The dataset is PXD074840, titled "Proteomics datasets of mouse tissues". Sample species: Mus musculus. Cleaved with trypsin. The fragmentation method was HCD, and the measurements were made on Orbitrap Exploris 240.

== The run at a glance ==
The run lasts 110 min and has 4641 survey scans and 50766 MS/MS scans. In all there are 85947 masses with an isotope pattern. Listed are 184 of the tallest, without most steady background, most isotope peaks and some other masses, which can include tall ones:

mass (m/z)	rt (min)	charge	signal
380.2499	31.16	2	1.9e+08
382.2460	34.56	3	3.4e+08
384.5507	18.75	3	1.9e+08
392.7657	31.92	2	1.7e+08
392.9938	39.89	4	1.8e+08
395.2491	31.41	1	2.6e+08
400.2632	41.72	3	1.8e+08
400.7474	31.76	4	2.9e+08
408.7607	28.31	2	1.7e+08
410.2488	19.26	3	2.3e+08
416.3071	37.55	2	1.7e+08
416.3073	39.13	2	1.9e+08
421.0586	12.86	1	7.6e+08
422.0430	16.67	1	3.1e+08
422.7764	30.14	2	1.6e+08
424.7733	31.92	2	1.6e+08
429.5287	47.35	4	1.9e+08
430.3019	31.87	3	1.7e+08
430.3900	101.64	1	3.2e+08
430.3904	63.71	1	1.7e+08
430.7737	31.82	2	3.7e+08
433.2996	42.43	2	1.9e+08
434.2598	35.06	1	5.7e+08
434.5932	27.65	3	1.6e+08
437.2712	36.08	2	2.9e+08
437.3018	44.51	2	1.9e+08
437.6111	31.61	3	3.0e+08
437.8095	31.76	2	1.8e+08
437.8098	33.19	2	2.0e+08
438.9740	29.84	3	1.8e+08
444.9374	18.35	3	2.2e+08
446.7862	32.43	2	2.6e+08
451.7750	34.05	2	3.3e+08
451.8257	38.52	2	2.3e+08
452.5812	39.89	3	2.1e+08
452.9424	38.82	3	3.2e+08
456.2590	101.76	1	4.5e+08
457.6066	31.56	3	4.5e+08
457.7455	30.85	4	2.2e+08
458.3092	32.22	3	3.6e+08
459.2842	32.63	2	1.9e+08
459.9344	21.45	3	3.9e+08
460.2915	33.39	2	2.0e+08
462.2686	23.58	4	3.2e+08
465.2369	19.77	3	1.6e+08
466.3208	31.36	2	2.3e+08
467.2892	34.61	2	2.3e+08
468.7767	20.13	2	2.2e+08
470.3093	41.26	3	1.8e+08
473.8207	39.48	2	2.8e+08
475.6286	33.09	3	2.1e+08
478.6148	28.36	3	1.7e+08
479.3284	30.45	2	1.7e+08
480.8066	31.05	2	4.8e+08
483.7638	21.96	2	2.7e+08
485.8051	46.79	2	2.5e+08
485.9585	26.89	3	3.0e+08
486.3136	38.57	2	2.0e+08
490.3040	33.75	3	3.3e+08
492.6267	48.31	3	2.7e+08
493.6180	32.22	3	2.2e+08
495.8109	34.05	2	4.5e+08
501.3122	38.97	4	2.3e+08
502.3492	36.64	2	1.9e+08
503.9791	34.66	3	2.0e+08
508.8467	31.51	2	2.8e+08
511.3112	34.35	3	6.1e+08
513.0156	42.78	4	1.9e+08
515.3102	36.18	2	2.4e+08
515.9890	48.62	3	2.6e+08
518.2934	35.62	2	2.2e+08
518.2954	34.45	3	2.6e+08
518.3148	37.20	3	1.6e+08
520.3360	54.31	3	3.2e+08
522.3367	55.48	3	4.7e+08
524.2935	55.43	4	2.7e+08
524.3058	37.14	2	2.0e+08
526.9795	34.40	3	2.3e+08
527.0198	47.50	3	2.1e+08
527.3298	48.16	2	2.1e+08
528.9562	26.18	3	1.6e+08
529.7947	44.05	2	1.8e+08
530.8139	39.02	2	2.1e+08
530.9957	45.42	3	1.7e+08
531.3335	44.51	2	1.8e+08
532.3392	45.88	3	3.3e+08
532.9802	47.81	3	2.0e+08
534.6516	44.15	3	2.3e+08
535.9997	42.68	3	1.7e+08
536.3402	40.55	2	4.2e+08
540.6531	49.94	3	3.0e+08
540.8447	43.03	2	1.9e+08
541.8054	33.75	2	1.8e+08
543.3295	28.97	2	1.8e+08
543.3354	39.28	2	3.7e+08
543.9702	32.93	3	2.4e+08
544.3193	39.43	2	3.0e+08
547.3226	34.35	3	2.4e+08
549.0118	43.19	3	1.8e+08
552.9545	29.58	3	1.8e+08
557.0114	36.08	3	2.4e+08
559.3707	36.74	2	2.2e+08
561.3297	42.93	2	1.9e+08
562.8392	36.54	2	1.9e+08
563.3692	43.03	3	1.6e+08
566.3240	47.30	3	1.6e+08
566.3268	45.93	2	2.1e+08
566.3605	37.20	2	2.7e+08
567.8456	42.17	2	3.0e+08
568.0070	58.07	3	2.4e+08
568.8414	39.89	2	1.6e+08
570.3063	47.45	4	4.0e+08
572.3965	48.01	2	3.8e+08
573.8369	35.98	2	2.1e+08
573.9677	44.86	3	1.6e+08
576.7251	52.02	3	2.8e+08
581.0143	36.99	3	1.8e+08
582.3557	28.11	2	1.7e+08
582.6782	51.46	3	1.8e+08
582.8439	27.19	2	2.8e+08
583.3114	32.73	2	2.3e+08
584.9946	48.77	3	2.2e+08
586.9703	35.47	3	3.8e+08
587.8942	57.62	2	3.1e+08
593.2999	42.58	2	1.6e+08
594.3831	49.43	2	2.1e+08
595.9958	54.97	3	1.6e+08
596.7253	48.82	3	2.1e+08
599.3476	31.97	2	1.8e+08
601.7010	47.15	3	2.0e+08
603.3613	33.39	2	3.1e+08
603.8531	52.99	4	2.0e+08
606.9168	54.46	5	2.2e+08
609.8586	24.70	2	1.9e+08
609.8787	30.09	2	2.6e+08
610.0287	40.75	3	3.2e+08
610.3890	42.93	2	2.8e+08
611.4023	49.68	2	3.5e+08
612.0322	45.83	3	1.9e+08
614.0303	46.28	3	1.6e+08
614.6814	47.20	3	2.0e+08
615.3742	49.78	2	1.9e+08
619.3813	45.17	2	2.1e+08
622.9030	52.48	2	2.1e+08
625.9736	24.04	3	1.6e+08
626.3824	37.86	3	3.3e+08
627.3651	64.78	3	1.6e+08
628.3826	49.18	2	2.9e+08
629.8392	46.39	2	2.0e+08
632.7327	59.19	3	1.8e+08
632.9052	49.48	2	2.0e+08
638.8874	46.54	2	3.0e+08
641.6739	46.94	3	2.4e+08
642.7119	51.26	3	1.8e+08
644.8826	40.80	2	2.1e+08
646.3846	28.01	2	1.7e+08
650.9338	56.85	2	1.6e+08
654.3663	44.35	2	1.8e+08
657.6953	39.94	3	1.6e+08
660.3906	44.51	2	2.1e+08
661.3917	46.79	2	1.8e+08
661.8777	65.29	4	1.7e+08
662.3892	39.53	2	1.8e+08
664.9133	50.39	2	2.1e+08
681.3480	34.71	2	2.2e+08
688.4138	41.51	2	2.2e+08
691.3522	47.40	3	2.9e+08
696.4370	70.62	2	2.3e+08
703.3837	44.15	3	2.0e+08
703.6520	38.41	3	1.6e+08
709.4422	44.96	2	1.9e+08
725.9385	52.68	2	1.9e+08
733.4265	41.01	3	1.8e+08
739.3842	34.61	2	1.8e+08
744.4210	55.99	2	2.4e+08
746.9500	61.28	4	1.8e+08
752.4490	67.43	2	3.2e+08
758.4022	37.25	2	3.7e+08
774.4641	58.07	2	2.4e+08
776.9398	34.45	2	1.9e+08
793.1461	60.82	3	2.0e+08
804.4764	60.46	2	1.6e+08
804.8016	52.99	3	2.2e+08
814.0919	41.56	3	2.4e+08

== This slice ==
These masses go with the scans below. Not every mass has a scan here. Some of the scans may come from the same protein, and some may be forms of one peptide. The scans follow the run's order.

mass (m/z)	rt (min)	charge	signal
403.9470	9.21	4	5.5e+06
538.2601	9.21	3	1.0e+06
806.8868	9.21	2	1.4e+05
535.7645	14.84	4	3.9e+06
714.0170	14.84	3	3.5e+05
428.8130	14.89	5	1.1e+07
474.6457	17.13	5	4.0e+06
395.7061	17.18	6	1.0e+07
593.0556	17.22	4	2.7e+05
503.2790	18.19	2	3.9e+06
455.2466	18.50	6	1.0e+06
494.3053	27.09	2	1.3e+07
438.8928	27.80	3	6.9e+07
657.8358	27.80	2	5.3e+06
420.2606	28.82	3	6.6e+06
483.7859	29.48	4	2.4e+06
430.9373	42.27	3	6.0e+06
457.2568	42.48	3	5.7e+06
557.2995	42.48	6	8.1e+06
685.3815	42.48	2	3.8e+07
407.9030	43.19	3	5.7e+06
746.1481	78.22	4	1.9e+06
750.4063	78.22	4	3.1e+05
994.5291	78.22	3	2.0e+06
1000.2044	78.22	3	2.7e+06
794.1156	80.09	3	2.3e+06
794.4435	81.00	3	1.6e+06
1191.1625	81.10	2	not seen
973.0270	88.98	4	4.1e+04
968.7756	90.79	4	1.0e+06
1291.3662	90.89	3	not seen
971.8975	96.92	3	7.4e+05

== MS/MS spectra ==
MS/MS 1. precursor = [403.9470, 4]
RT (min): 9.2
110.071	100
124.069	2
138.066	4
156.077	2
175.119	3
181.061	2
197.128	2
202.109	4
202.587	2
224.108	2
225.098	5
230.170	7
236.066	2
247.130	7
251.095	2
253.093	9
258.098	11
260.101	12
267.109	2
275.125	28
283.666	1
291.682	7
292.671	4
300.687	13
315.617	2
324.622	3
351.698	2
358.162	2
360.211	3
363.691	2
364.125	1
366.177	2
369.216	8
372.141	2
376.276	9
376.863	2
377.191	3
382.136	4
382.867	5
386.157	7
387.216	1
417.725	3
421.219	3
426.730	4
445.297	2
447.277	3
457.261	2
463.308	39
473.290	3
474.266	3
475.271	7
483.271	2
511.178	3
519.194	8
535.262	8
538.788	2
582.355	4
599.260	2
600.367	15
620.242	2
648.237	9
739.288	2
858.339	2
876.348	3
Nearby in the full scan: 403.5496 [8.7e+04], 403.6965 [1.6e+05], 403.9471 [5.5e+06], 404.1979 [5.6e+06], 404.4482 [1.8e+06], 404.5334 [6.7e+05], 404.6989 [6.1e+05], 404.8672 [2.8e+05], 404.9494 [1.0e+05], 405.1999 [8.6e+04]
Peaks accounted for:
376.276 y1 +K(+229.16)
463.308 y2 +S
600.367 y3 +H
300.687 y3++
369.216 y4++ +H
426.730 y5++ +D
483.271 y6++ +I
275.125 b2 +HH
138.066 b2++
202.587 b3++ +E
519.194 b4 +D
260.101 b4++
648.237 b5 +E
324.622 b5++
876.348 b7 +ID
445.297 y2-H2O
582.355 y3-H2O
291.682 y3-H2O++
360.211 y4-H2O++
417.725 y5-H2O++
474.266 y6-H2O++
538.788 y7-H2O++
386.157 b3-H2O
251.095 b4-H2O++
315.617 b5-H2O++
858.339 b7-H2O
247.130 a2
620.242 a5
225.098 internal-HS
253.093 internal-DH
267.109 internal-HE
358.162 internal-DEI
364.125 internal-HED-H2O
366.177 internal-IDH
382.136 internal-HED
511.178 internal-HEDE
110.071 Imm-H
230.170 intact tag
Matches:
#1 HHEDEIDHHSK(+229.16) (prob. 0.99)

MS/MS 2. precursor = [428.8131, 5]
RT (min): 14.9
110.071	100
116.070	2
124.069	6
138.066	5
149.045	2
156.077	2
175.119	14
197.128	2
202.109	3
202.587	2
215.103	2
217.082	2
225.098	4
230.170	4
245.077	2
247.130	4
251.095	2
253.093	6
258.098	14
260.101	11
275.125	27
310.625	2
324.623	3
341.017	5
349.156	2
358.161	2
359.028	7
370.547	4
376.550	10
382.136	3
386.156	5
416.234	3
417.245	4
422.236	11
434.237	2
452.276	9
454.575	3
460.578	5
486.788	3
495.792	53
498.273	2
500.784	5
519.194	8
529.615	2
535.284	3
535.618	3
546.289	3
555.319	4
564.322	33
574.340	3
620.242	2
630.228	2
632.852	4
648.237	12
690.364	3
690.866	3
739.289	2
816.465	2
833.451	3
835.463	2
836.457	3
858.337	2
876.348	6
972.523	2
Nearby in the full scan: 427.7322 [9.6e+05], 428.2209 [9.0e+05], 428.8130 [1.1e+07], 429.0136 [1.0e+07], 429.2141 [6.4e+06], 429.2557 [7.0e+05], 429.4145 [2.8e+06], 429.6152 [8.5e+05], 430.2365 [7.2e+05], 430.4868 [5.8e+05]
Compared with scan 1, this peptide measures about 527.27 Da heavier. Recurring here: that scan's b2, b2++, b3++, b4, b4++, b5, b5++ and b7. Shifted by that mass, divided by the ion's charge: that scan's y3++ to 564.322 (y7++ here), y4++ to 632.852 (y8++ here), y5++ to 690.364 (y9++ here).
Peaks accounted for:
175.119 y1 +R
417.245 y3 +IE
546.289 y4 +E
452.276 y5++ +K(+229.16)
495.792 y6++ +S
564.322 y7++ +H
376.550 y7+++
632.852 y8++ +H
422.236 y8+++
690.364 y9++ +D
460.578 y9+++
498.273 y10+++ +I
275.125 b2 +HH
138.066 b2++
202.587 b3++ +E
519.194 b4 +D
260.101 b4++
648.237 b5 +E
324.623 b5++
876.348 b7 +ID
486.788 y6-H2O++
555.319 y7-H2O++
386.156 b3-H2O
251.095 b4-H2O++
630.228 b5-H2O
858.337 b7-H2O
247.130 a2
620.242 a5
217.082 internal-ED-CO
225.098 internal-HS
245.077 internal-ED
253.093 internal-DH
358.161 internal-DEI
382.136 internal-HED
574.340 internal-SK(+229.16)E
110.071 Imm-H
230.170 intact tag
690.866 y9++ 13C
Matches:
#1 HHEDEIDHHSK(+229.16)EIER (prob. 0.99)

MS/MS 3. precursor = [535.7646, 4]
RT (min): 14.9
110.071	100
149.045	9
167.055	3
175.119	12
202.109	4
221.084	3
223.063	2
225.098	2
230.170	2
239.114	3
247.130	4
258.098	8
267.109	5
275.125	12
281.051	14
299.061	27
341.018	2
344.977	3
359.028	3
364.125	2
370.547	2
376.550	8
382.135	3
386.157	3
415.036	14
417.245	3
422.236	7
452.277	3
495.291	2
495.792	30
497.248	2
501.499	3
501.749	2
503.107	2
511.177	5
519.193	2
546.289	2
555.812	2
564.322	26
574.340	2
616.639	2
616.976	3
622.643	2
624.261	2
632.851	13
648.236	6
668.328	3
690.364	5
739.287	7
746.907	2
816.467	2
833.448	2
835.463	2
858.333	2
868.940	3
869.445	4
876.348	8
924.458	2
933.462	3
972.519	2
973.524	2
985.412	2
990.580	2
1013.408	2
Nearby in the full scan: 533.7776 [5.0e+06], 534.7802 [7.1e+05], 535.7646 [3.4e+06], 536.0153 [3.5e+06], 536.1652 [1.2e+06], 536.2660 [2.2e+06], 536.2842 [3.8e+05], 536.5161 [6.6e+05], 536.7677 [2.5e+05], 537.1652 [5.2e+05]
The same neutral mass as scan 2, at another charge and at about the same time. Recurring here: that scan's y4, y5++, y6++, y7++, y7+++, y8++, y8+++ and y9++.
Peaks accounted for:
175.119 y1 +R
417.245 y3 +IE
546.289 y4 +E
452.277 y5++ +K(+229.16)
990.580 y6 +S
495.792 y6++
564.322 y7++ +H
376.550 y7+++
632.851 y8++ +H
422.236 y8+++
690.364 y9++ +D
746.907 y10++ +I
868.940 y12++ +DE
933.462 y13++ +E
622.643 y13+++
668.328 y14+++ +H
501.499 y14++++
275.125 b2 +HH
519.193 b4 +ED
648.236 b5 +E
876.348 b7 +ID
1013.408 b8 +H
555.812 y7-NH3++
924.458 y13-H2O++
386.157 b3-H2O
858.333 b7-H2O
247.130 a2
985.412 a8
225.098 internal-HS
239.114 internal-HE-CO
267.109 internal-HE
364.125 internal-HED-H2O
382.135 internal-HED
511.177 internal-HEDE
574.340 internal-SK(+229.16)E
110.071 Imm-H
230.170 intact tag
501.749 y14++++ 13C
869.445 y12++ 13C
Matches:
#1 HHEDEIDHHSK(+229.16)EIER (prob. 0.99)

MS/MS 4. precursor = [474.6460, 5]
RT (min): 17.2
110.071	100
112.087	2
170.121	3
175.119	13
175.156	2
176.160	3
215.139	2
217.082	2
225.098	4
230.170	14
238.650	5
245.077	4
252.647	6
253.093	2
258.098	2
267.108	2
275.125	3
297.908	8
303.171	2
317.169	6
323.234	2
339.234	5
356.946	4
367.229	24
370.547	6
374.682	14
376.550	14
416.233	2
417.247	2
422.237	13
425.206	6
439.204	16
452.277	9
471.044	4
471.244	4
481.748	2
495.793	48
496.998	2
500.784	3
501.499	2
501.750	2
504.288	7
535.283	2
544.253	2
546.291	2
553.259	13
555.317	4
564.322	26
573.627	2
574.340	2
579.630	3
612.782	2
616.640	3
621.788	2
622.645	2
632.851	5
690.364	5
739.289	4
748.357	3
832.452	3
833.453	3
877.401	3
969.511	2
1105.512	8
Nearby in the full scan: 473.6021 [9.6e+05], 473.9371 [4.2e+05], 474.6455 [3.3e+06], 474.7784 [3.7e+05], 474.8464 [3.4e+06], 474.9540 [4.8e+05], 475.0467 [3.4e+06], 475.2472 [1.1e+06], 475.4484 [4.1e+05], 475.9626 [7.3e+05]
Compared with scan 3, the neutral mass is about 229.16 Da heavier. Shared peaks include that scan's y5++, y6++, y7++, y7+++, y8++, y8+++, y9++ and y13+++. Moved by the same mass: that scan's b2 to 504.288, b4 to 748.357, b5 to 877.401, b7 to 1105.512.
Peaks accounted for:
175.119 y1 +R
417.247 y3 +IE
546.291 y4 +E
452.277 y5++ +K(+229.16)
495.793 y6++ +S
564.322 y7++ +H
376.550 y7+++
632.851 y8++ +H
422.237 y8+++
690.364 y9++ +D
579.630 y12+++ +DEI
622.645 y13+++ +E
367.229 b1 +(+229.16)-H
504.288 b2 +H
252.647 b2++
317.169 b3++ +E
748.357 b4 +D
374.682 b4++
877.401 b5 +E
439.204 b5++
1105.512 b7 +ID
553.259 b7++
621.788 b8++ +H
555.317 y7-H2O++
544.253 b7-H2O++
612.782 b8-H2O++
339.234 a1
471.044 precursor-H2O^5
471.244 precursor-NH3^5
217.082 internal-ED-CO
225.098 internal-HS
245.077 internal-ED
253.093 internal-DH
267.108 internal-HE
275.125 internal-HH
574.340 internal-SK(+229.16)E
110.071 Imm-H
112.087 Imm-R-NH3
230.170 intact tag
Matches:
#1 (+229.16)-HHEDEIDHHSK(+229.16)EIER (prob. 0.99)

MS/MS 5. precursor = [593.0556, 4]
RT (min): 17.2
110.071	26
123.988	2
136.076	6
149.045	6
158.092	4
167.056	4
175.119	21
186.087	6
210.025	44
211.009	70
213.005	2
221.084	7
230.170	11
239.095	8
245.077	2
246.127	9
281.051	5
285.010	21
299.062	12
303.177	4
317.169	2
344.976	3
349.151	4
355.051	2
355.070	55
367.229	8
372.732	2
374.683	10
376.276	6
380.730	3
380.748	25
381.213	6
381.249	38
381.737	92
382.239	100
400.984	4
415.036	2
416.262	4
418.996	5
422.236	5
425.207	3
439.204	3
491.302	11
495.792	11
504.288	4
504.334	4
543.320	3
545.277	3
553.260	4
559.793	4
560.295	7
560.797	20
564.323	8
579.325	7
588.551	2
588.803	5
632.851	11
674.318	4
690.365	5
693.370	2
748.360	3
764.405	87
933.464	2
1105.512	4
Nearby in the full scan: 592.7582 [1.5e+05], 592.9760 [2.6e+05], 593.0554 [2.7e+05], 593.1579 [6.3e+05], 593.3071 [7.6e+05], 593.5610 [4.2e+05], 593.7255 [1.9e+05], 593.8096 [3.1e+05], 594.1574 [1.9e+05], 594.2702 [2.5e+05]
Same neutral mass as scan 4, at another charge and at about the same time. Shared peaks include that scan's b7, b7++, y1, y6++, y7++, y8++, y8+++ and y9++.
Peaks accounted for:
175.119 y1 +R
495.792 y6++
564.323 y7++ +H
632.851 y8++ +H
422.236 y8+++
690.365 y9++ +D
933.464 y13++
367.229 b1 +(+229.16)-H
504.288 b2 +H
317.169 b3++ +E
748.360 b4 +D
374.683 b4++
439.204 b5++ +E
1105.512 b7 +ID
553.260 b7++
158.092 y1-NH3
588.551 precursor-H2O++++
588.803 precursor-NH3++++
110.071 Imm-H
230.170 intact tag
Matches:
#1 (+229.16)-HHEDEIDHHSK(+229.16)EIER (prob. 0.99)

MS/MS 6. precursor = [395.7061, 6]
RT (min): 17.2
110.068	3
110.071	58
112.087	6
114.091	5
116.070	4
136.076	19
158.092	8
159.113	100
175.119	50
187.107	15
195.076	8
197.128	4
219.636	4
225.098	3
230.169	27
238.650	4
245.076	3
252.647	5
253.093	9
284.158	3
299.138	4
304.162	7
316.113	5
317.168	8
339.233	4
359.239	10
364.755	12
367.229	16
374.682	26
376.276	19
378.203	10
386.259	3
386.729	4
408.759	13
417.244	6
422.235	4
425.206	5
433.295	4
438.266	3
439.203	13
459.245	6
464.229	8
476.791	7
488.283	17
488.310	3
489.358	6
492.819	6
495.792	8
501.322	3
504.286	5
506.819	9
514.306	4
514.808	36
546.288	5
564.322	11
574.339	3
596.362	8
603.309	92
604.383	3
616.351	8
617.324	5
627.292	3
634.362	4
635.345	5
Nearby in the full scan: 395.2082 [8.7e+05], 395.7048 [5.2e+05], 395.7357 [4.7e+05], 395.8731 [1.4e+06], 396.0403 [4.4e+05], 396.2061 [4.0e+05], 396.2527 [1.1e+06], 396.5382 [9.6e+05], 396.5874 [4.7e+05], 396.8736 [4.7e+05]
The same neutral mass as scan 5, at another charge and at about the same time. Shared peaks include scan 5's b2, b3++, b4++, b5++, y1, y6++, y7++ and y8+++.
Peaks accounted for:
175.119 y1 +R
304.162 y2 +E
417.244 y3 +I
546.288 y4 +E
495.792 y6++ +SK(+229.16)
564.322 y7++ +H
422.235 y8+++ +H
367.229 b1 +(+229.16)-H
504.286 b2 +H
252.647 b2++
317.168 b3++ +E
374.682 b4++ +D
439.203 b5++ +E
158.092 y1-NH3
339.233 a1
574.339 internal-SK(+229.16)E
110.071 Imm-H
112.087 Imm-R-NH3
230.169 intact tag
Matches:
#1 (+229.16)-HHEDEIDHHSK(+229.16)EIER (prob. 0.99)

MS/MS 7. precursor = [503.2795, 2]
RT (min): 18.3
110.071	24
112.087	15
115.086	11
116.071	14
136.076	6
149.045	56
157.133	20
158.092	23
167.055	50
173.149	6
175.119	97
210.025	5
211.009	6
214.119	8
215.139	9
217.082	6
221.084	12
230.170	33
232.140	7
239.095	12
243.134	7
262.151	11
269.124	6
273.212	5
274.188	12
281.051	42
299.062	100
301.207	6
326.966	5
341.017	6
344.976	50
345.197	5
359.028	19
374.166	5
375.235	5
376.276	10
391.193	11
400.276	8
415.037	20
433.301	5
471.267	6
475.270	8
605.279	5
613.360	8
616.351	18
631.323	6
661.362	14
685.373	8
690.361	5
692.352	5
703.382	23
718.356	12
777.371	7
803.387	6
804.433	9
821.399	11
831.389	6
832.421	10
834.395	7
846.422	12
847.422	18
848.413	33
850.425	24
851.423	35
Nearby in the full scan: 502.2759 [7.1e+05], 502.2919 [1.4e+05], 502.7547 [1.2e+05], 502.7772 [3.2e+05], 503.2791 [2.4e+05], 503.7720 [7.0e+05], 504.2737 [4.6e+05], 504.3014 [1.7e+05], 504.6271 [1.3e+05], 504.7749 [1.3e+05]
Peaks accounted for:
175.119 y1 +R
375.235 y3 +SI
661.362 y7
345.197 b1 +(+229.16)-D
631.323 b5
718.356 b6 +S
158.092 y1-NH3
475.270 a3
690.361 a6
112.087 Imm-R-NH3
230.170 intact tag
Matches:
#1 (+229.16)-DTGAGSIR (prob. 0.90)

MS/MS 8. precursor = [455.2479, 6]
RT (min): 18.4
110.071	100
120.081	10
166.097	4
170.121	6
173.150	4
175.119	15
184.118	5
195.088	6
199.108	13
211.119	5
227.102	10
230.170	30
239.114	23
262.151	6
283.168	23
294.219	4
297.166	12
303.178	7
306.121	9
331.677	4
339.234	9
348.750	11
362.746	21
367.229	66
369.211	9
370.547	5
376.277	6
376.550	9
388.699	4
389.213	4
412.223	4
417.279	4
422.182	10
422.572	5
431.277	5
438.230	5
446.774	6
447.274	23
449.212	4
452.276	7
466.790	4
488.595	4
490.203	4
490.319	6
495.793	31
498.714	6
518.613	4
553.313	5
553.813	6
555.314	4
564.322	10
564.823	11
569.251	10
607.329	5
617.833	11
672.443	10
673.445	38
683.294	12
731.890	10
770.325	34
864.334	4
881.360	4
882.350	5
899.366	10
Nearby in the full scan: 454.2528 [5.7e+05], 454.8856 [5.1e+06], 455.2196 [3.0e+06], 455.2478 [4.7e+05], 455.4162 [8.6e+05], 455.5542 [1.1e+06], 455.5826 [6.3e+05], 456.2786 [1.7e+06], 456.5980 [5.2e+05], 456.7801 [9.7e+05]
Relative to scan 4, this peptide measures about 357.25 Da heavier. Shared peaks include scan 4's y1, y5++, y7++ and y7+++. Moved by the same mass, divided by the ion's charge: that scan's b2++ to 431.277 (b3++ here), b3++ to 495.793 (b4++ here), b4++ to 553.313 (b5++ here), b5++ to 617.833 (b6++ here), b7++ to 731.890 (b8++ here).
Peaks accounted for:
175.119 y1 +R
452.276 y5++
564.322 y7++ +HS
376.550 y7+++
294.219 b1++ +(+229.16)-K(+229.16)
362.746 b2++ +H
431.277 b3++ +H
495.793 b4++ +E
553.313 b5++ +D
369.211 b5+++
617.833 b6++ +E
412.223 b6+++
731.890 b8++ +ID
555.314 y7-H2O++
110.071 Imm-H
230.170 intact tag
553.813 b5++ 13C
564.823 y7++ 13C
Matches:
#1 (+229.16)-K(+229.16)HHEDEIDHHSK(+229.16)EIER (prob. 0.99)
Looks chimeric with: (+229.16)-HPESNFC(+57.02)SR (3+), giving y2 262.151, y3 422.182, y4 569.251, y5 683.294, y6 770.325, y7 899.366

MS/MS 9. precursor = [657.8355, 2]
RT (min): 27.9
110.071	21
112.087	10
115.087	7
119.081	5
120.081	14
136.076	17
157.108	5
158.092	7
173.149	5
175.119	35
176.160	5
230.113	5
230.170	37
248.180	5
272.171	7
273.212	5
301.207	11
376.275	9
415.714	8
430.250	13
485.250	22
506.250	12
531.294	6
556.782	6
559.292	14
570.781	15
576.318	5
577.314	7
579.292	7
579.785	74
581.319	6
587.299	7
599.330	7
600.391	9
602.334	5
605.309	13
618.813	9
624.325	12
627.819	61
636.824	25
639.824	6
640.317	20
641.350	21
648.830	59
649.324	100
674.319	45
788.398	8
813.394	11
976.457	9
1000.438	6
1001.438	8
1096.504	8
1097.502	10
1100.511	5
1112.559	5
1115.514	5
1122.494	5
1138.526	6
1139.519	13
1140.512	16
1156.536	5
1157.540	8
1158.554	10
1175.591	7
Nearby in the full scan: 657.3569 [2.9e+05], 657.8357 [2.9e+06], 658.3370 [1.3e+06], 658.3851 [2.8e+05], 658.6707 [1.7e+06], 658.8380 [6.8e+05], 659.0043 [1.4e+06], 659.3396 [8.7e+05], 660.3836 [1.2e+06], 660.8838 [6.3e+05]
Peaks accounted for:
175.119 y1 +R
485.250 y3 +YF
641.350 y4 +R
301.207 b1 +(+229.16)-A
430.250 b2 +E
559.292 b3 +E
674.319 b4 +D
415.714 b5++ +R
570.781 b7++ +YF
157.108 y1-H2O
158.092 y1-NH3
624.325 y4-NH3
813.394 b5-NH3
976.457 b6-NH3
273.212 a1
531.294 a3
648.830 precursor-H2O++
649.324 precursor-NH3++
112.087 Imm-R-NH3
120.081 Imm-F
136.076 Imm-Y
230.170 intact tag
Matches:
#1 (+229.16)-AEEDRYFR (prob. 0.99)

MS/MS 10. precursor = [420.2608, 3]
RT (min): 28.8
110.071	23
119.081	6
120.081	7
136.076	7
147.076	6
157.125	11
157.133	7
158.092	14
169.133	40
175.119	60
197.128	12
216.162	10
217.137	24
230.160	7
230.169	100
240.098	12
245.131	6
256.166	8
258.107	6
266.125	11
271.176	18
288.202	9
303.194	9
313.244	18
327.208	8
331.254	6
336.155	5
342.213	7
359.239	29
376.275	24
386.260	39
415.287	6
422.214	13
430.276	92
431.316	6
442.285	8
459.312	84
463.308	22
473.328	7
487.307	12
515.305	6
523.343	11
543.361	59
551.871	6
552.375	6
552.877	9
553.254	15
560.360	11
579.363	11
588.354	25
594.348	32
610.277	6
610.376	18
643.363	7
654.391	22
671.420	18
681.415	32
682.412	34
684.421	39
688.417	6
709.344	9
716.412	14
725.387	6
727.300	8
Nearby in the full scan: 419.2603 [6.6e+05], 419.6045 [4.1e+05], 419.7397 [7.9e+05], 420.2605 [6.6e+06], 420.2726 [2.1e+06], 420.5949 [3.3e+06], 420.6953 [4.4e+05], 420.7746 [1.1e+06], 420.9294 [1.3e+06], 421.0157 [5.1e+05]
Peaks accounted for:
175.119 y1 +R
288.202 y2 +L
359.239 y3 +A
430.276 y4 +A
543.361 y5 +L
671.420 y6 +Q
579.363 y8++ +K(+229.16)E
459.312 b2 +TK(+229.16)
230.160 b2++
588.354 b3 +E
716.412 b4 +Q
158.092 y1-NH3
271.176 y2-NH3
342.213 y3-NH3
654.391 y6-NH3
442.285 b2-NH3
431.316 a2
560.360 a3
688.417 a4
240.098 internal-EQ-H2O
256.166 internal-LAA
258.107 internal-EQ
487.307 internal-K(+229.16)E
230.169 intact tag
Matches:
#1 TK(+229.16)EQLAALR (prob. 0.99)

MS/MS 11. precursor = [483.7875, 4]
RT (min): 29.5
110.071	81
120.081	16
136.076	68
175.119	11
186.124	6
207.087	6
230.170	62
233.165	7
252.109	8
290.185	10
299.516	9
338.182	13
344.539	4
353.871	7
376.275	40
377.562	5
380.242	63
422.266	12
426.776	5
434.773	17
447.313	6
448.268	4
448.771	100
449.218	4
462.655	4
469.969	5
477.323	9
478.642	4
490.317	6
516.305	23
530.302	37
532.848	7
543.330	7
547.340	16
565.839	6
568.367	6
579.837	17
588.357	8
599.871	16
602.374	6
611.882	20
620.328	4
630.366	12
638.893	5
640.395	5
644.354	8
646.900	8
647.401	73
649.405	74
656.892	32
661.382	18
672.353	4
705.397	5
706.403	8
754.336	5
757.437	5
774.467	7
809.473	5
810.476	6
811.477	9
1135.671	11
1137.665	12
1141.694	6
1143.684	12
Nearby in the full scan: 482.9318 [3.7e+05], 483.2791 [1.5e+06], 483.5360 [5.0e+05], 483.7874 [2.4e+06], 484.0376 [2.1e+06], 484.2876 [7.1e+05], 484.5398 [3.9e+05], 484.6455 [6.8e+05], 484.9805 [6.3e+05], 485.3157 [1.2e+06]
Peaks accounted for:
376.275 y1 +K(+229.16)
490.317 y2 +N
547.340 y3 +G
661.382 y4 +N
774.467 y5 +L
380.242 b3++ +(+229.16)-K(+229.16)GD
448.771 b4++ +H
299.516 b4+++
530.302 b5++ +Y
353.871 b5+++
579.837 b6++ +V
644.354 y4-NH3
757.437 y5-NH3
110.071 Imm-H
136.076 Imm-Y
230.170 intact tag
Matches:
#1 (+229.16)-K(+229.16)GDHYVLNGNK(+229.16) (prob. 0.99)

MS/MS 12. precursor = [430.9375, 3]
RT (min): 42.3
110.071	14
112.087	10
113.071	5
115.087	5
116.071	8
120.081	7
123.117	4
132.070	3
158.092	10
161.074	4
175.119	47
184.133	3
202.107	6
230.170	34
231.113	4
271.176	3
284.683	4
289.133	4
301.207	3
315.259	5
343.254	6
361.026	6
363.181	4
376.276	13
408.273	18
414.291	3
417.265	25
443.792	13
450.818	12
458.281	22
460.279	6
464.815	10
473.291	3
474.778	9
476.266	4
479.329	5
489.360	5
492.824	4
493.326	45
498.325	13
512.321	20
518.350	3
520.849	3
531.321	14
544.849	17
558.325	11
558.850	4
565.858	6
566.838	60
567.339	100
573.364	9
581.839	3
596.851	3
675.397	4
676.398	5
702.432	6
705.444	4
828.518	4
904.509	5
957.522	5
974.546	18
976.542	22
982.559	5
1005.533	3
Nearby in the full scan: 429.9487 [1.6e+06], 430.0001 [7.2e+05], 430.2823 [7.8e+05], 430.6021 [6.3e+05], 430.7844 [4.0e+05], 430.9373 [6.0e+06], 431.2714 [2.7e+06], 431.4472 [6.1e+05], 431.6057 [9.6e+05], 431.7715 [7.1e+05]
Peaks accounted for:
175.119 y1 +R
363.181 y3 +GM
476.266 y4 +L
417.265 y5++ +K(+229.16)
474.778 y6++ +D
343.254 b1 +(+229.16)-L
458.281 b2 +D
408.273 b3++ +K(+229.16)
464.815 b4++ +L
493.326 b5++ +G
558.850 b6++ +M
158.092 y1-NH3
289.133 y2-NH3
315.259 a1
112.087 Imm-R-NH3
230.170 intact tag
Matches:
#1 (+229.16)-LDK(+229.16)LGMR (prob. 0.99)

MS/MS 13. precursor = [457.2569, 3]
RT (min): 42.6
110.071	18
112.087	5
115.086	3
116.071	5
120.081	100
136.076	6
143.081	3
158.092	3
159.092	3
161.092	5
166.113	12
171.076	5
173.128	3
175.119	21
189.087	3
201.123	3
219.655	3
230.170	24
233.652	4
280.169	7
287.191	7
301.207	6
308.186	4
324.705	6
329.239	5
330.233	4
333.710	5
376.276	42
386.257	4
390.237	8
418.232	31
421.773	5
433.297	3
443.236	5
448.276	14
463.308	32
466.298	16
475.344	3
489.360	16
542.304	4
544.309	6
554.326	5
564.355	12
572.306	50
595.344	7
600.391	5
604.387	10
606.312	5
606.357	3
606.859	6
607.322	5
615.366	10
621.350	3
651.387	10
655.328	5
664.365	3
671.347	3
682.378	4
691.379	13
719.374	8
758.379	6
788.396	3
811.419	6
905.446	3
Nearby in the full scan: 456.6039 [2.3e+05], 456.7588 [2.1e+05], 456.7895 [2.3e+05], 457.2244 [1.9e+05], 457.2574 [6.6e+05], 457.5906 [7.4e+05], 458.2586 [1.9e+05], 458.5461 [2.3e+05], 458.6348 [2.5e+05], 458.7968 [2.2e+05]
Peaks accounted for:
376.276 y1 +K(+229.16)
463.308 y2 +S
564.355 y3 +T
651.387 y4 +S
287.191 b1 +(+229.16)-G
418.232 b2 +M
572.306 b4 +PG
719.374 b5 +F
788.396 b6-H2O
390.237 a2
544.309 a4
691.379 a5
161.092 internal-ST-CO
171.076 internal-ST-H2O
189.087 internal-ST
120.081 Imm-F
230.170 intact tag
Matches:
#1 (+229.16)-GMPGFSTSK(+229.16) (prob. 0.99)

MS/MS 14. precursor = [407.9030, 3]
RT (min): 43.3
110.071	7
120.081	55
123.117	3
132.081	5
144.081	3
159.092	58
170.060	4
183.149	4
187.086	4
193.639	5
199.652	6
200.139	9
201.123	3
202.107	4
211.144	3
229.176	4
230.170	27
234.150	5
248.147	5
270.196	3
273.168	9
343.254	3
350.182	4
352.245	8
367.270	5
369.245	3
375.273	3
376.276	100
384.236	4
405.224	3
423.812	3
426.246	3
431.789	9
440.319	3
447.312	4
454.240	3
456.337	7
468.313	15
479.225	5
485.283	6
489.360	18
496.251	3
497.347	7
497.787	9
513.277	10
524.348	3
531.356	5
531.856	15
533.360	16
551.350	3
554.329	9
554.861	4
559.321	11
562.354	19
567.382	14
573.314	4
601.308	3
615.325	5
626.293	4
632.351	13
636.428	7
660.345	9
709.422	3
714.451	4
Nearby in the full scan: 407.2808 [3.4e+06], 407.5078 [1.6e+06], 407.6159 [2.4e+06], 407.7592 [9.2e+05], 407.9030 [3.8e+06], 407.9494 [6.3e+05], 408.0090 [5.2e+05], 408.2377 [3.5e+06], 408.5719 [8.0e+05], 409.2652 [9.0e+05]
Peaks accounted for:
376.276 y1 +K(+229.16)
562.354 y2 +W
709.422 y3 +F
497.787 y5++ +RE
554.329 y6++ +L
384.236 b3 +NLR
513.277 b4 +E
660.345 b5 +F
273.168 y2-NH3++
496.251 b4-NH3
200.139 a2
485.283 a4
632.351 a5
120.081 Imm-F
159.092 Imm-W
230.170 intact tag
Matches:
#1 NLREFWK(+229.16) (prob. 0.99)

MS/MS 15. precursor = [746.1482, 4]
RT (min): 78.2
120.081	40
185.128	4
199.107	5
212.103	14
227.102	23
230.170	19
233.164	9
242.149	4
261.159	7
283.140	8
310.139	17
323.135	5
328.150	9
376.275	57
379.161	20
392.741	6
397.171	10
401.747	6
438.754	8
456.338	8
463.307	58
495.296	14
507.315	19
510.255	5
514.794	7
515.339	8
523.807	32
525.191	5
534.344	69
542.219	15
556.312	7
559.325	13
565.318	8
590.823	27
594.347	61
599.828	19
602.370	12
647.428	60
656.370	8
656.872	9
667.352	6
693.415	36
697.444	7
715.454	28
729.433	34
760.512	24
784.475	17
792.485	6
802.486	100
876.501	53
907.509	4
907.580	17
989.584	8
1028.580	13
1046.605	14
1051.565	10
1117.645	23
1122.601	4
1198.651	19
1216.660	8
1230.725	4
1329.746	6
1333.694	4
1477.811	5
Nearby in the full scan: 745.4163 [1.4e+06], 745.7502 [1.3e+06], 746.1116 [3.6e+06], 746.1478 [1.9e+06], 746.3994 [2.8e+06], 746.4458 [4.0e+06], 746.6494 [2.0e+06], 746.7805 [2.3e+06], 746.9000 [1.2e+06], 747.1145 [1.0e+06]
Peaks accounted for:
376.275 y1 +K(+229.16)
507.315 y2 +M
594.347 y3 +S
693.415 y4 +V
792.485 y5 +V
907.509 y6 +D
1051.565 y8 +GS
1122.601 y9 +A
1333.694 y11 +PN
667.352 y11++
456.338 b2 +(+229.16)-LI
729.433 b5 +SGE
876.501 b6 +F
989.584 b7 +I
1046.605 b8 +G
1117.645 b9 +A
1230.725 b10 +L
242.149 internal-IGA
283.140 internal-PNA
542.219 internal-PNAGSD
120.081 Imm-F
230.170 intact tag
Matches:
#1 (+229.16)-LISGEFIGALAMSEPNAGSDVVSMK(+229.16) (prob. 0.99)
Looks chimeric with: (+229.16)-TLASLSPETSLFIIASK(+229.16) (3+), giving y2 463.307, b3 515.339, y3 534.344, b4 602.370, y4 647.428, b5 715.454, y5 760.512, b6 802.486, y6 907.580, b8 1028.580, b10 1216.660, b11 1329.746

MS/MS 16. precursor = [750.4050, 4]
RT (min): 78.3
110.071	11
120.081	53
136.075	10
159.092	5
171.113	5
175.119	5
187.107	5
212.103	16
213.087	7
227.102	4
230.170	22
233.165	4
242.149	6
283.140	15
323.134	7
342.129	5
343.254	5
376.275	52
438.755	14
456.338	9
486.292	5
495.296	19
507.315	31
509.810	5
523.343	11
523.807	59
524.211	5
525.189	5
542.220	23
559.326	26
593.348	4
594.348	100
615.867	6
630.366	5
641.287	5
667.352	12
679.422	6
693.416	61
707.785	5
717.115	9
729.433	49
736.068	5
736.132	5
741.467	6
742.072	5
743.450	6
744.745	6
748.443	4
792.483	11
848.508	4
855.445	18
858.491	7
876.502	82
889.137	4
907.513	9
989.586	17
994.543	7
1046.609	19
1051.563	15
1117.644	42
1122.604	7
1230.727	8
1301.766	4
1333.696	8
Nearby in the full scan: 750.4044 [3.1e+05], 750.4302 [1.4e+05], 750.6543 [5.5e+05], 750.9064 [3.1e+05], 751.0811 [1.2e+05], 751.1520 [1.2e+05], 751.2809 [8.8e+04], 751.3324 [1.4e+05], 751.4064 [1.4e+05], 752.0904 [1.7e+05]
Peaks accounted for:
376.275 y1 +K(+229.16)
507.315 y2 +M
594.348 y3 +S
693.416 y4 +V
792.483 y5 +V
907.513 y6 +D
994.543 y7 +S
1051.563 y8 +G
1122.604 y9 +A
1333.696 y11 +PN
667.352 y11++
343.254 b1 +(+229.16)-L
456.338 b2 +I
729.433 b5 +SGE
876.502 b6 +F
989.586 b7 +I
1046.609 b8 +G
1117.644 b9 +A
1230.727 b10 +L
1301.766 b11 +A
858.491 b6-H2O
848.508 a6
171.113 internal-IG
187.107 internal-VS
212.103 internal-PN
227.102 internal-EP
242.149 internal-IGA
283.140 internal-PNA
542.220 internal-PNAGSD
120.081 Imm-F
230.170 intact tag
Matches:
#1 (+229.16)-LISGEFIGALAM(+15.99)SEPNAGSDVVSMK(+229.16) as its M+1 isotope (prob. 0.90)

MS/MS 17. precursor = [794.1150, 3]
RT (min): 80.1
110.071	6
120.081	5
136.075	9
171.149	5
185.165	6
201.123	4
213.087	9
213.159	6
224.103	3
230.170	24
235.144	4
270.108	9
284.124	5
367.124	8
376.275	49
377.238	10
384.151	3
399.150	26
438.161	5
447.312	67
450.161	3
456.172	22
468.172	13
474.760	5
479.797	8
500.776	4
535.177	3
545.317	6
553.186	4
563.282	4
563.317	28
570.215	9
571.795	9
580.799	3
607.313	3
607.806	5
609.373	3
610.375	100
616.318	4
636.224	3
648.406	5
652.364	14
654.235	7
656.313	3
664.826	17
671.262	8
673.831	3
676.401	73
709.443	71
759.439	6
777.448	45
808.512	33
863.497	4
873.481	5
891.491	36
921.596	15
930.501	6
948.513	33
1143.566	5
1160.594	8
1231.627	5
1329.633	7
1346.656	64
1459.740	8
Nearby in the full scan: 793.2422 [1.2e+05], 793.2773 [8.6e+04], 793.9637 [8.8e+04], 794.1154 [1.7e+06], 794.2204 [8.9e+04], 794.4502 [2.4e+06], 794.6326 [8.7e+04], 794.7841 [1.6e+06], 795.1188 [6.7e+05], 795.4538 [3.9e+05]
Peaks accounted for:
376.275 y1 +K(+229.16)
447.312 y2 +A
610.375 y3 +Y
709.443 y4 +V
808.512 y5 +V
921.596 y6 +L
377.238 b1 +(+229.16)-F
563.317 b2 +W
676.401 b3 +I
777.448 b4 +T
891.491 b5 +N
948.513 b6 +G
1160.594 b8 +PD
1231.627 b9 +A
1346.656 b10 +D
1459.740 b11 +I
759.439 b4-H2O
873.481 b5-H2O
930.501 b6-H2O
1143.566 b8-NH3
1329.633 b10-NH3
648.406 a3
863.497 a5
185.165 internal-LV-CO
213.087 internal-PD
213.159 internal-LV
270.108 internal-GPD
284.124 internal-PDA
384.151 internal-NGPD
399.150 internal-PDAD
120.081 Imm-F
136.075 Imm-Y
230.170 intact tag
Matches:
#1 (+229.16)-FWITNGPDADILVVYAK(+229.16) (prob. 0.99)

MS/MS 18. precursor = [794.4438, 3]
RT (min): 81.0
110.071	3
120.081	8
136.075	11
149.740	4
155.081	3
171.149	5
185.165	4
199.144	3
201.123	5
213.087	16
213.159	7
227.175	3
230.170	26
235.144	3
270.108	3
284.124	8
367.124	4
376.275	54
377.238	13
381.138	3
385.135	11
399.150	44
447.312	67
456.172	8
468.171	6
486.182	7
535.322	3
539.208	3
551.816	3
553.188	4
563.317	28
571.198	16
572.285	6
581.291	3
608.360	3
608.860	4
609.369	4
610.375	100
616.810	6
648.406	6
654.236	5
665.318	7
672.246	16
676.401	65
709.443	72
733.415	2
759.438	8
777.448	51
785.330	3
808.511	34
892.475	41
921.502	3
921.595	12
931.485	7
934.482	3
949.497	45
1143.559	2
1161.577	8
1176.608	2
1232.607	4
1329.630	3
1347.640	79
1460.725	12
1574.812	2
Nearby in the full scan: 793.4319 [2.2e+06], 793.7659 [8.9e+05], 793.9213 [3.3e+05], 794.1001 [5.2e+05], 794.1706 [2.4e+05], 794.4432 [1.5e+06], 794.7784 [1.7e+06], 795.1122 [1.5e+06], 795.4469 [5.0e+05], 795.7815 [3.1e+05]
Compared with scan 17, this peptide measures about 0.99 Da heavier. The peaks in common include scan 17's b3, b4, y1, y2, y3, y4, y5 and y6. Shifted by that mass: that scan's b5 to 892.475, b6 to 949.497, b8 to 1161.577, b9 to 1232.607, b10 to 1347.640.
Peaks accounted for:
376.275 y1 +K(+229.16)
447.312 y2 +A
610.375 y3 +Y
709.443 y4 +V
808.511 y5 +V
921.595 y6 +L
377.238 b1 +(+229.16)-F
563.317 b2 +W
676.401 b3 +I
777.448 b4 +T
892.475 b5 +N(+0.98)
949.497 b6 +G
1161.577 b8 +PD
1232.607 b9 +A
1347.640 b10 +D
1460.725 b11 +I
759.438 b4-H2O
931.485 b6-H2O
1143.559 b8-H2O
1329.630 b10-H2O
535.322 a2
648.406 a3
921.502 a6
155.081 internal-GP
171.149 internal-VV-CO
185.165 internal-LV-CO
199.144 internal-VV
213.087 internal-PD
213.159 internal-LV
227.175 internal-IL
270.108 internal-N(+0.98)GP
284.124 internal-PDA
385.135 internal-N(+0.98)GPD
399.150 internal-PDAD
120.081 Imm-F
136.075 Imm-Y
230.170 intact tag
Matches:
#1 (+229.16)-FWITN(+0.98)GPDADILVVYAK(+229.16) (prob. 0.99)

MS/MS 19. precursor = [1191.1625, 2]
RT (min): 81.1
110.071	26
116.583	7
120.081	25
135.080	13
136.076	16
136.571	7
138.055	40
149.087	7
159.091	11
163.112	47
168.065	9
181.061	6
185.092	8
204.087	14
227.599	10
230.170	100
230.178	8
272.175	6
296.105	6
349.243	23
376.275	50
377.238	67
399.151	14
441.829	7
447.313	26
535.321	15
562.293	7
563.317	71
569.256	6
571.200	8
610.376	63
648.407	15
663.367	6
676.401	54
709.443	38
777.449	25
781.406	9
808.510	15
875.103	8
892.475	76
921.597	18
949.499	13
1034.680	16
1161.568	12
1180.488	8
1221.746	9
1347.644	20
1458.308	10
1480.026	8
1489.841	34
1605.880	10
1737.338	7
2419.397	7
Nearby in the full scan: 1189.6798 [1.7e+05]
Same neutral mass as scan 18, at another charge and at about the same time. Recurring here: scan 18's b8, b10, y1, y2, y3, y4, y5 and y6.
Peaks accounted for:
376.275 y1 +K(+229.16)
447.313 y2 +A
610.376 y3 +Y
709.443 y4 +V
808.510 y5 +V
921.597 y6 +L
1034.680 y7 +I
1489.841 y12
377.238 b1 +(+229.16)-F
563.317 b2 +W
676.401 b3 +I
777.449 b4 +T
892.475 b5 +N(+0.98)
949.499 b6 +G
1161.568 b8 +PD
1347.644 b10 +AD
349.243 a1
535.321 a2
648.407 a3
399.151 internal-PDAD
120.081 Imm-F
136.076 Imm-Y
159.091 Imm-W
230.170 intact tag
Matches:
#1 (+229.16)-FWITN(+0.98)GPDADILVVYAK(+229.16) (prob. 0.99)

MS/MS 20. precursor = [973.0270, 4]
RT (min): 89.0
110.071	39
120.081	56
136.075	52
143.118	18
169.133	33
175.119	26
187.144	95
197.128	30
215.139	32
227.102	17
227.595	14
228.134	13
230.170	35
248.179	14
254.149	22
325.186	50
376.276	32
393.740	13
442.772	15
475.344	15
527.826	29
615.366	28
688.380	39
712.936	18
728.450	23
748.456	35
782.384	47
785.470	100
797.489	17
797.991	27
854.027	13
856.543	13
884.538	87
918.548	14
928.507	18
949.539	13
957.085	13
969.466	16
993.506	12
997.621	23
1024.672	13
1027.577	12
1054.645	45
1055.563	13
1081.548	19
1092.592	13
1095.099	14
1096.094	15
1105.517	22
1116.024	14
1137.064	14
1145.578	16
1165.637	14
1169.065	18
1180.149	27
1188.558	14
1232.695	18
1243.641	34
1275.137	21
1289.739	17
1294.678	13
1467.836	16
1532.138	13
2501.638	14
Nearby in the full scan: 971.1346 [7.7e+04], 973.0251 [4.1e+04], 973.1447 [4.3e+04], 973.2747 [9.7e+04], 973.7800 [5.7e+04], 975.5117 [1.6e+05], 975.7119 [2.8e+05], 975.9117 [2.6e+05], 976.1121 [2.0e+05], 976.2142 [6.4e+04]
Peaks accounted for:
175.119 y1 +R
1275.137 y23++
615.366 b4
728.450 b5 +L
785.470 b6 +G
884.538 b7 +V
997.621 b8 +L
1054.645 b9 +G
928.507 y8-CH4SO
1027.577 y9-CH4SO
856.543 a7
228.134 internal-GLG
325.186 internal-PVQ
110.071 Imm-H
136.075 Imm-Y
230.170 intact tag
Matches:
#1 (+229.16)-QLGSLGVLGITAPVQYGGSGLGYLEHVLVM(+15.99)EEISR as its M+1 isotope (prob. 0.60)

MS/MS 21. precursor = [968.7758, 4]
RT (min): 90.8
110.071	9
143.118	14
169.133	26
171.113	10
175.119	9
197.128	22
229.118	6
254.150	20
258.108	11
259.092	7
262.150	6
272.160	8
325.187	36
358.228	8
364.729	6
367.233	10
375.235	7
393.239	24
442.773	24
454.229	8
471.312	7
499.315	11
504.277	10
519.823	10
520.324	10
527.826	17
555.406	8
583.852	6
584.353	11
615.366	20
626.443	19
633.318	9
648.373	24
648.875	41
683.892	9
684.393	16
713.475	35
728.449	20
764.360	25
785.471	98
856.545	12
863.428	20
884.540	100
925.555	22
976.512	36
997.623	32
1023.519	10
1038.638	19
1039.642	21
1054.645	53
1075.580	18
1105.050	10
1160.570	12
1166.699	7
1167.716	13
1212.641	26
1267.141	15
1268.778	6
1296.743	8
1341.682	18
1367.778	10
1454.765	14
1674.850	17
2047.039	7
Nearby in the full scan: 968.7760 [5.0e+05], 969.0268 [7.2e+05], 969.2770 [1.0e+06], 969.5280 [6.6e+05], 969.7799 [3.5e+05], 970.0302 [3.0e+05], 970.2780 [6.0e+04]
Peaks accounted for:
175.119 y1 +R
262.150 y2 +S
375.235 y3 +I
504.277 y4 +E
633.318 y5 +E
764.360 y6 +M
863.428 y7 +V
976.512 y8 +L
1075.580 y9 +V
1212.641 y10 +H
1341.682 y11 +E
1454.765 y12 +L
1674.850 y14 +GY
1023.519 y19++
1105.050 y20++ +Y
1267.141 y23++ +PVQ
358.228 b1 +(+229.16)-Q
471.312 b2 +L
615.366 b4 +GS
728.449 b5 +L
785.471 b6 +G
884.540 b7 +V
997.623 b8 +L
1054.645 b9 +G
1268.778 b11 +IT
1160.570 y21-NH3++
856.545 a7
143.118 internal-LG-CO
169.133 internal-PV-CO
171.113 internal-LG
197.128 internal-PV
254.150 internal-GIT-H2O
259.092 internal-EE
272.160 internal-GIT
325.187 internal-PVQ
110.071 Imm-H
Matches:
#1 (+229.16)-QLGSLGVLGITAPVQYGGSGLGYLEHVLVMEEISR (prob. 0.99)

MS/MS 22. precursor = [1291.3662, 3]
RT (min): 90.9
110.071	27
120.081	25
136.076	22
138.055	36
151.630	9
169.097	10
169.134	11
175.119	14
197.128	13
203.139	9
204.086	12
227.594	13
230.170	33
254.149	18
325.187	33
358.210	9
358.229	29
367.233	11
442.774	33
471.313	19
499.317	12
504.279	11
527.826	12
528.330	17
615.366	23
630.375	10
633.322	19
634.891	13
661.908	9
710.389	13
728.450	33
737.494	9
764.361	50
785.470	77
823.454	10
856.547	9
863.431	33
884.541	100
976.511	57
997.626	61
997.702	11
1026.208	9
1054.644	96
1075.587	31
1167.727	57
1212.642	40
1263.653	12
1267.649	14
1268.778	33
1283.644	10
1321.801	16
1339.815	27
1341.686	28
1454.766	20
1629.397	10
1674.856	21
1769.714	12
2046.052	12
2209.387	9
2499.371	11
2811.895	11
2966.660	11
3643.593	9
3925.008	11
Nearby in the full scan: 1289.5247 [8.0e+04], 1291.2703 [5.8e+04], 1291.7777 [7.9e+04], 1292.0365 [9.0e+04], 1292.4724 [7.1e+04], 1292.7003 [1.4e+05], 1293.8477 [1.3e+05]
Same neutral mass as scan 21, in a different charge state and at about the same time. The peaks in common include that scan's y6, y7, y8, y9, y10, y11, y12 and y14.
Peaks accounted for:
175.119 y1 +R
504.279 y4 +EIS
633.322 y5 +E
764.361 y6 +M
863.431 y7 +V
976.511 y8 +L
1075.587 y9 +V
1212.642 y10 +H
1341.686 y11 +E
1454.766 y12 +L
1674.856 y14 +GY
2046.052 y19
358.229 b1 +(+229.16)-Q
471.313 b2 +L
528.330 b3 +G
615.366 b4 +S
728.450 b5 +L
785.470 b6 +G
884.541 b7 +V
997.626 b8 +L
1054.644 b9 +G
1167.727 b10 +I
1268.778 b11 +T
1339.815 b12 +A
358.210 y3-NH3
1321.801 b12-H2O
856.547 a7
169.097 internal-AP
169.134 internal-PV-CO
197.128 internal-PV
325.187 internal-PVQ
110.071 Imm-H
136.076 Imm-Y
230.170 intact tag
Matches:
#1 (+229.16)-QLGSLGVLGITAPVQYGGSGLGYLEHVLVMEEISR (prob. 0.99)

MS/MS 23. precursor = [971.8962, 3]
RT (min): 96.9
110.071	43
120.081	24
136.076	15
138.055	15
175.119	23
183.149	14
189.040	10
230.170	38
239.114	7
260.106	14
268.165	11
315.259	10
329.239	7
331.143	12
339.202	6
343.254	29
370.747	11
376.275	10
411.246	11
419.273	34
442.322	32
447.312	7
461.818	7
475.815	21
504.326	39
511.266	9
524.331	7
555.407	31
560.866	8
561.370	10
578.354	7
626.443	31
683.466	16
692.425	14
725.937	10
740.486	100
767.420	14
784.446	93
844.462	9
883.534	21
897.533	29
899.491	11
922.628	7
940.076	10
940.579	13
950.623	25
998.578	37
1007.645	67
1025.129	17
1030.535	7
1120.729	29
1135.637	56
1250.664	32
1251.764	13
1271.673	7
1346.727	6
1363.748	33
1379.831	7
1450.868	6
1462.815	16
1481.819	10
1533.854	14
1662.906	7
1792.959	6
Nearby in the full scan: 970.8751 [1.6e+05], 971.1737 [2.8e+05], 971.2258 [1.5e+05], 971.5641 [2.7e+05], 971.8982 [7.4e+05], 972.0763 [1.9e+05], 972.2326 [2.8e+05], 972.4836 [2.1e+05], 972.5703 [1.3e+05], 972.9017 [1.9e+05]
Peaks accounted for:
175.119 y1 +R
411.246 y3 +HV
524.331 y4 +L
784.446 y6 +PY
897.533 y7 +I
998.578 y8 +T
1135.637 y9 +H
1250.664 y10 +D
1363.748 y11 +L
1462.815 y12 +V
1533.854 y13 +A
1792.959 y15 +MQ
343.254 b1 +(+229.16)-L
442.322 b2 +V
555.407 b3 +L
626.443 b4 +A
683.466 b5 +G
740.486 b6 +G
950.623 b8 +PL
1007.645 b9 +G
1120.729 b10 +I
1251.764 b11 +M
1379.831 b12 +Q
1450.868 b13 +A
1346.727 y11-NH3
315.259 a1
922.628 a8
239.114 internal-HT
260.106 internal-MQ
268.165 internal-GPL
331.143 internal-MQA
511.266 internal-PYLH
110.071 Imm-H
136.076 Imm-Y
230.170 intact tag
Matches:
#1 (+229.16)-LVLAGGPLGIMQAVLDHTIPYLHVR as its M+1 isotope (prob. 0.99)

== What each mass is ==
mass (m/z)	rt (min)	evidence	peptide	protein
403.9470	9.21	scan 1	HHEDEIDHHSK(+229.16)	Atp5if1
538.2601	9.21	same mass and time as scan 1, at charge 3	HHEDEIDHHSK(+229.16)	Atp5if1
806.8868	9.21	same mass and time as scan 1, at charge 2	HHEDEIDHHSK(+229.16)	Atp5if1
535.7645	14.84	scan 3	HHEDEIDHHSK(+229.16)EIER	Atp5if1
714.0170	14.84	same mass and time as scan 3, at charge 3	HHEDEIDHHSK(+229.16)EIER	Atp5if1
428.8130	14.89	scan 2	HHEDEIDHHSK(+229.16)EIER	Atp5if1
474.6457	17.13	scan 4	(+229.16)-HHEDEIDHHSK(+229.16)EIER	Atp5if1
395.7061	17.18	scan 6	(+229.16)-HHEDEIDHHSK(+229.16)EIER	Atp5if1
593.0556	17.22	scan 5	(+229.16)-HHEDEIDHHSK(+229.16)EIER	Atp5if1
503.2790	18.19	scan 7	(+229.16)-DTGAGSIR	Atp5if1
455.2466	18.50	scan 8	(+229.16)-K(+229.16)HHEDEIDHHSK(+229.16)EIER	Atp5if1
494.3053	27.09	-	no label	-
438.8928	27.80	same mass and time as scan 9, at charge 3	(+229.16)-AEEDRYFR	Atp5if1
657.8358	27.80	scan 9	(+229.16)-AEEDRYFR	Atp5if1
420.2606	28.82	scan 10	TK(+229.16)EQLAALR	Atp5if1
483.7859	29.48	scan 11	(+229.16)-K(+229.16)GDHYVLNGNK(+229.16)	Ivd
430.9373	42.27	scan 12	(+229.16)-LDK(+229.16)LGMR	Ivd
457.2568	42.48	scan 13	(+229.16)-GMPGFSTSK(+229.16)	Ivd
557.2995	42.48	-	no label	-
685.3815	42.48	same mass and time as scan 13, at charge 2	(+229.16)-GMPGFSTSK(+229.16)	Ivd
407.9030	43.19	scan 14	NLREFWK(+229.16)	Ivd
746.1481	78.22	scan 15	(+229.16)-LISGEFIGALAMSEPNAGSDVVSMK(+229.16)	Ivd
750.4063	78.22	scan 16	(+229.16)-LISGEFIGALAM(+15.99)SEPNAGSDVVSMK(+229.16) as its M+1 isotope	Ivd
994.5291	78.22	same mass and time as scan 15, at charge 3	(+229.16)-LISGEFIGALAMSEPNAGSDVVSMK(+229.16)	Ivd
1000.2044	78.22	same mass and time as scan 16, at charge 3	(+229.16)-LISGEFIGALAM(+15.99)SEPNAGSDVVSMK(+229.16) as its M+1 isotope	Ivd
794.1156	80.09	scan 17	(+229.16)-FWITNGPDADILVVYAK(+229.16)	Ivd
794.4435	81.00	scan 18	(+229.16)-FWITN(+0.98)GPDADILVVYAK(+229.16)	Ivd
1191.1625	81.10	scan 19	(+229.16)-FWITN(+0.98)GPDADILVVYAK(+229.16)	Ivd
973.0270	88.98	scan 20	(+229.16)-QLGSLGVLGITAPVQYGGSGLGYLEHVLVM(+15.99)EEISR as its M+1 isotope (uncertain)	Ivd, if the peptide is right
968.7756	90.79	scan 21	(+229.16)-QLGSLGVLGITAPVQYGGSGLGYLEHVLVMEEISR	Ivd
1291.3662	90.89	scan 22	(+229.16)-QLGSLGVLGITAPVQYGGSGLGYLEHVLVMEEISR	Ivd
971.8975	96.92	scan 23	(+229.16)-LVLAGGPLGIMQAVLDHTIPYLHVR as its M+1 isotope	Ivd

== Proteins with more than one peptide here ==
- Scans 1, 2, 3, 4, 5, 6, 7, 8, 9 and 10: 6 peptides of ATPase inhibitor, mitochondrial (Atp5if1, O35143). These scans cover residues 34-41, 53-60 and 63-87 of its 106 residues.
- Scans 11, 12, 13, 14, 15, 16, 17, 18, 19, 21, 22 and 23: 8 peptides of Isovaleryl-CoA dehydrogenase, mitochondrial (Ivd, Q9JHI5). These scans cover residues 77-118, 154-178, 184-211, 231-239, 241-247 and 286-310 of its 424 residues. Scan 20 may belong here too.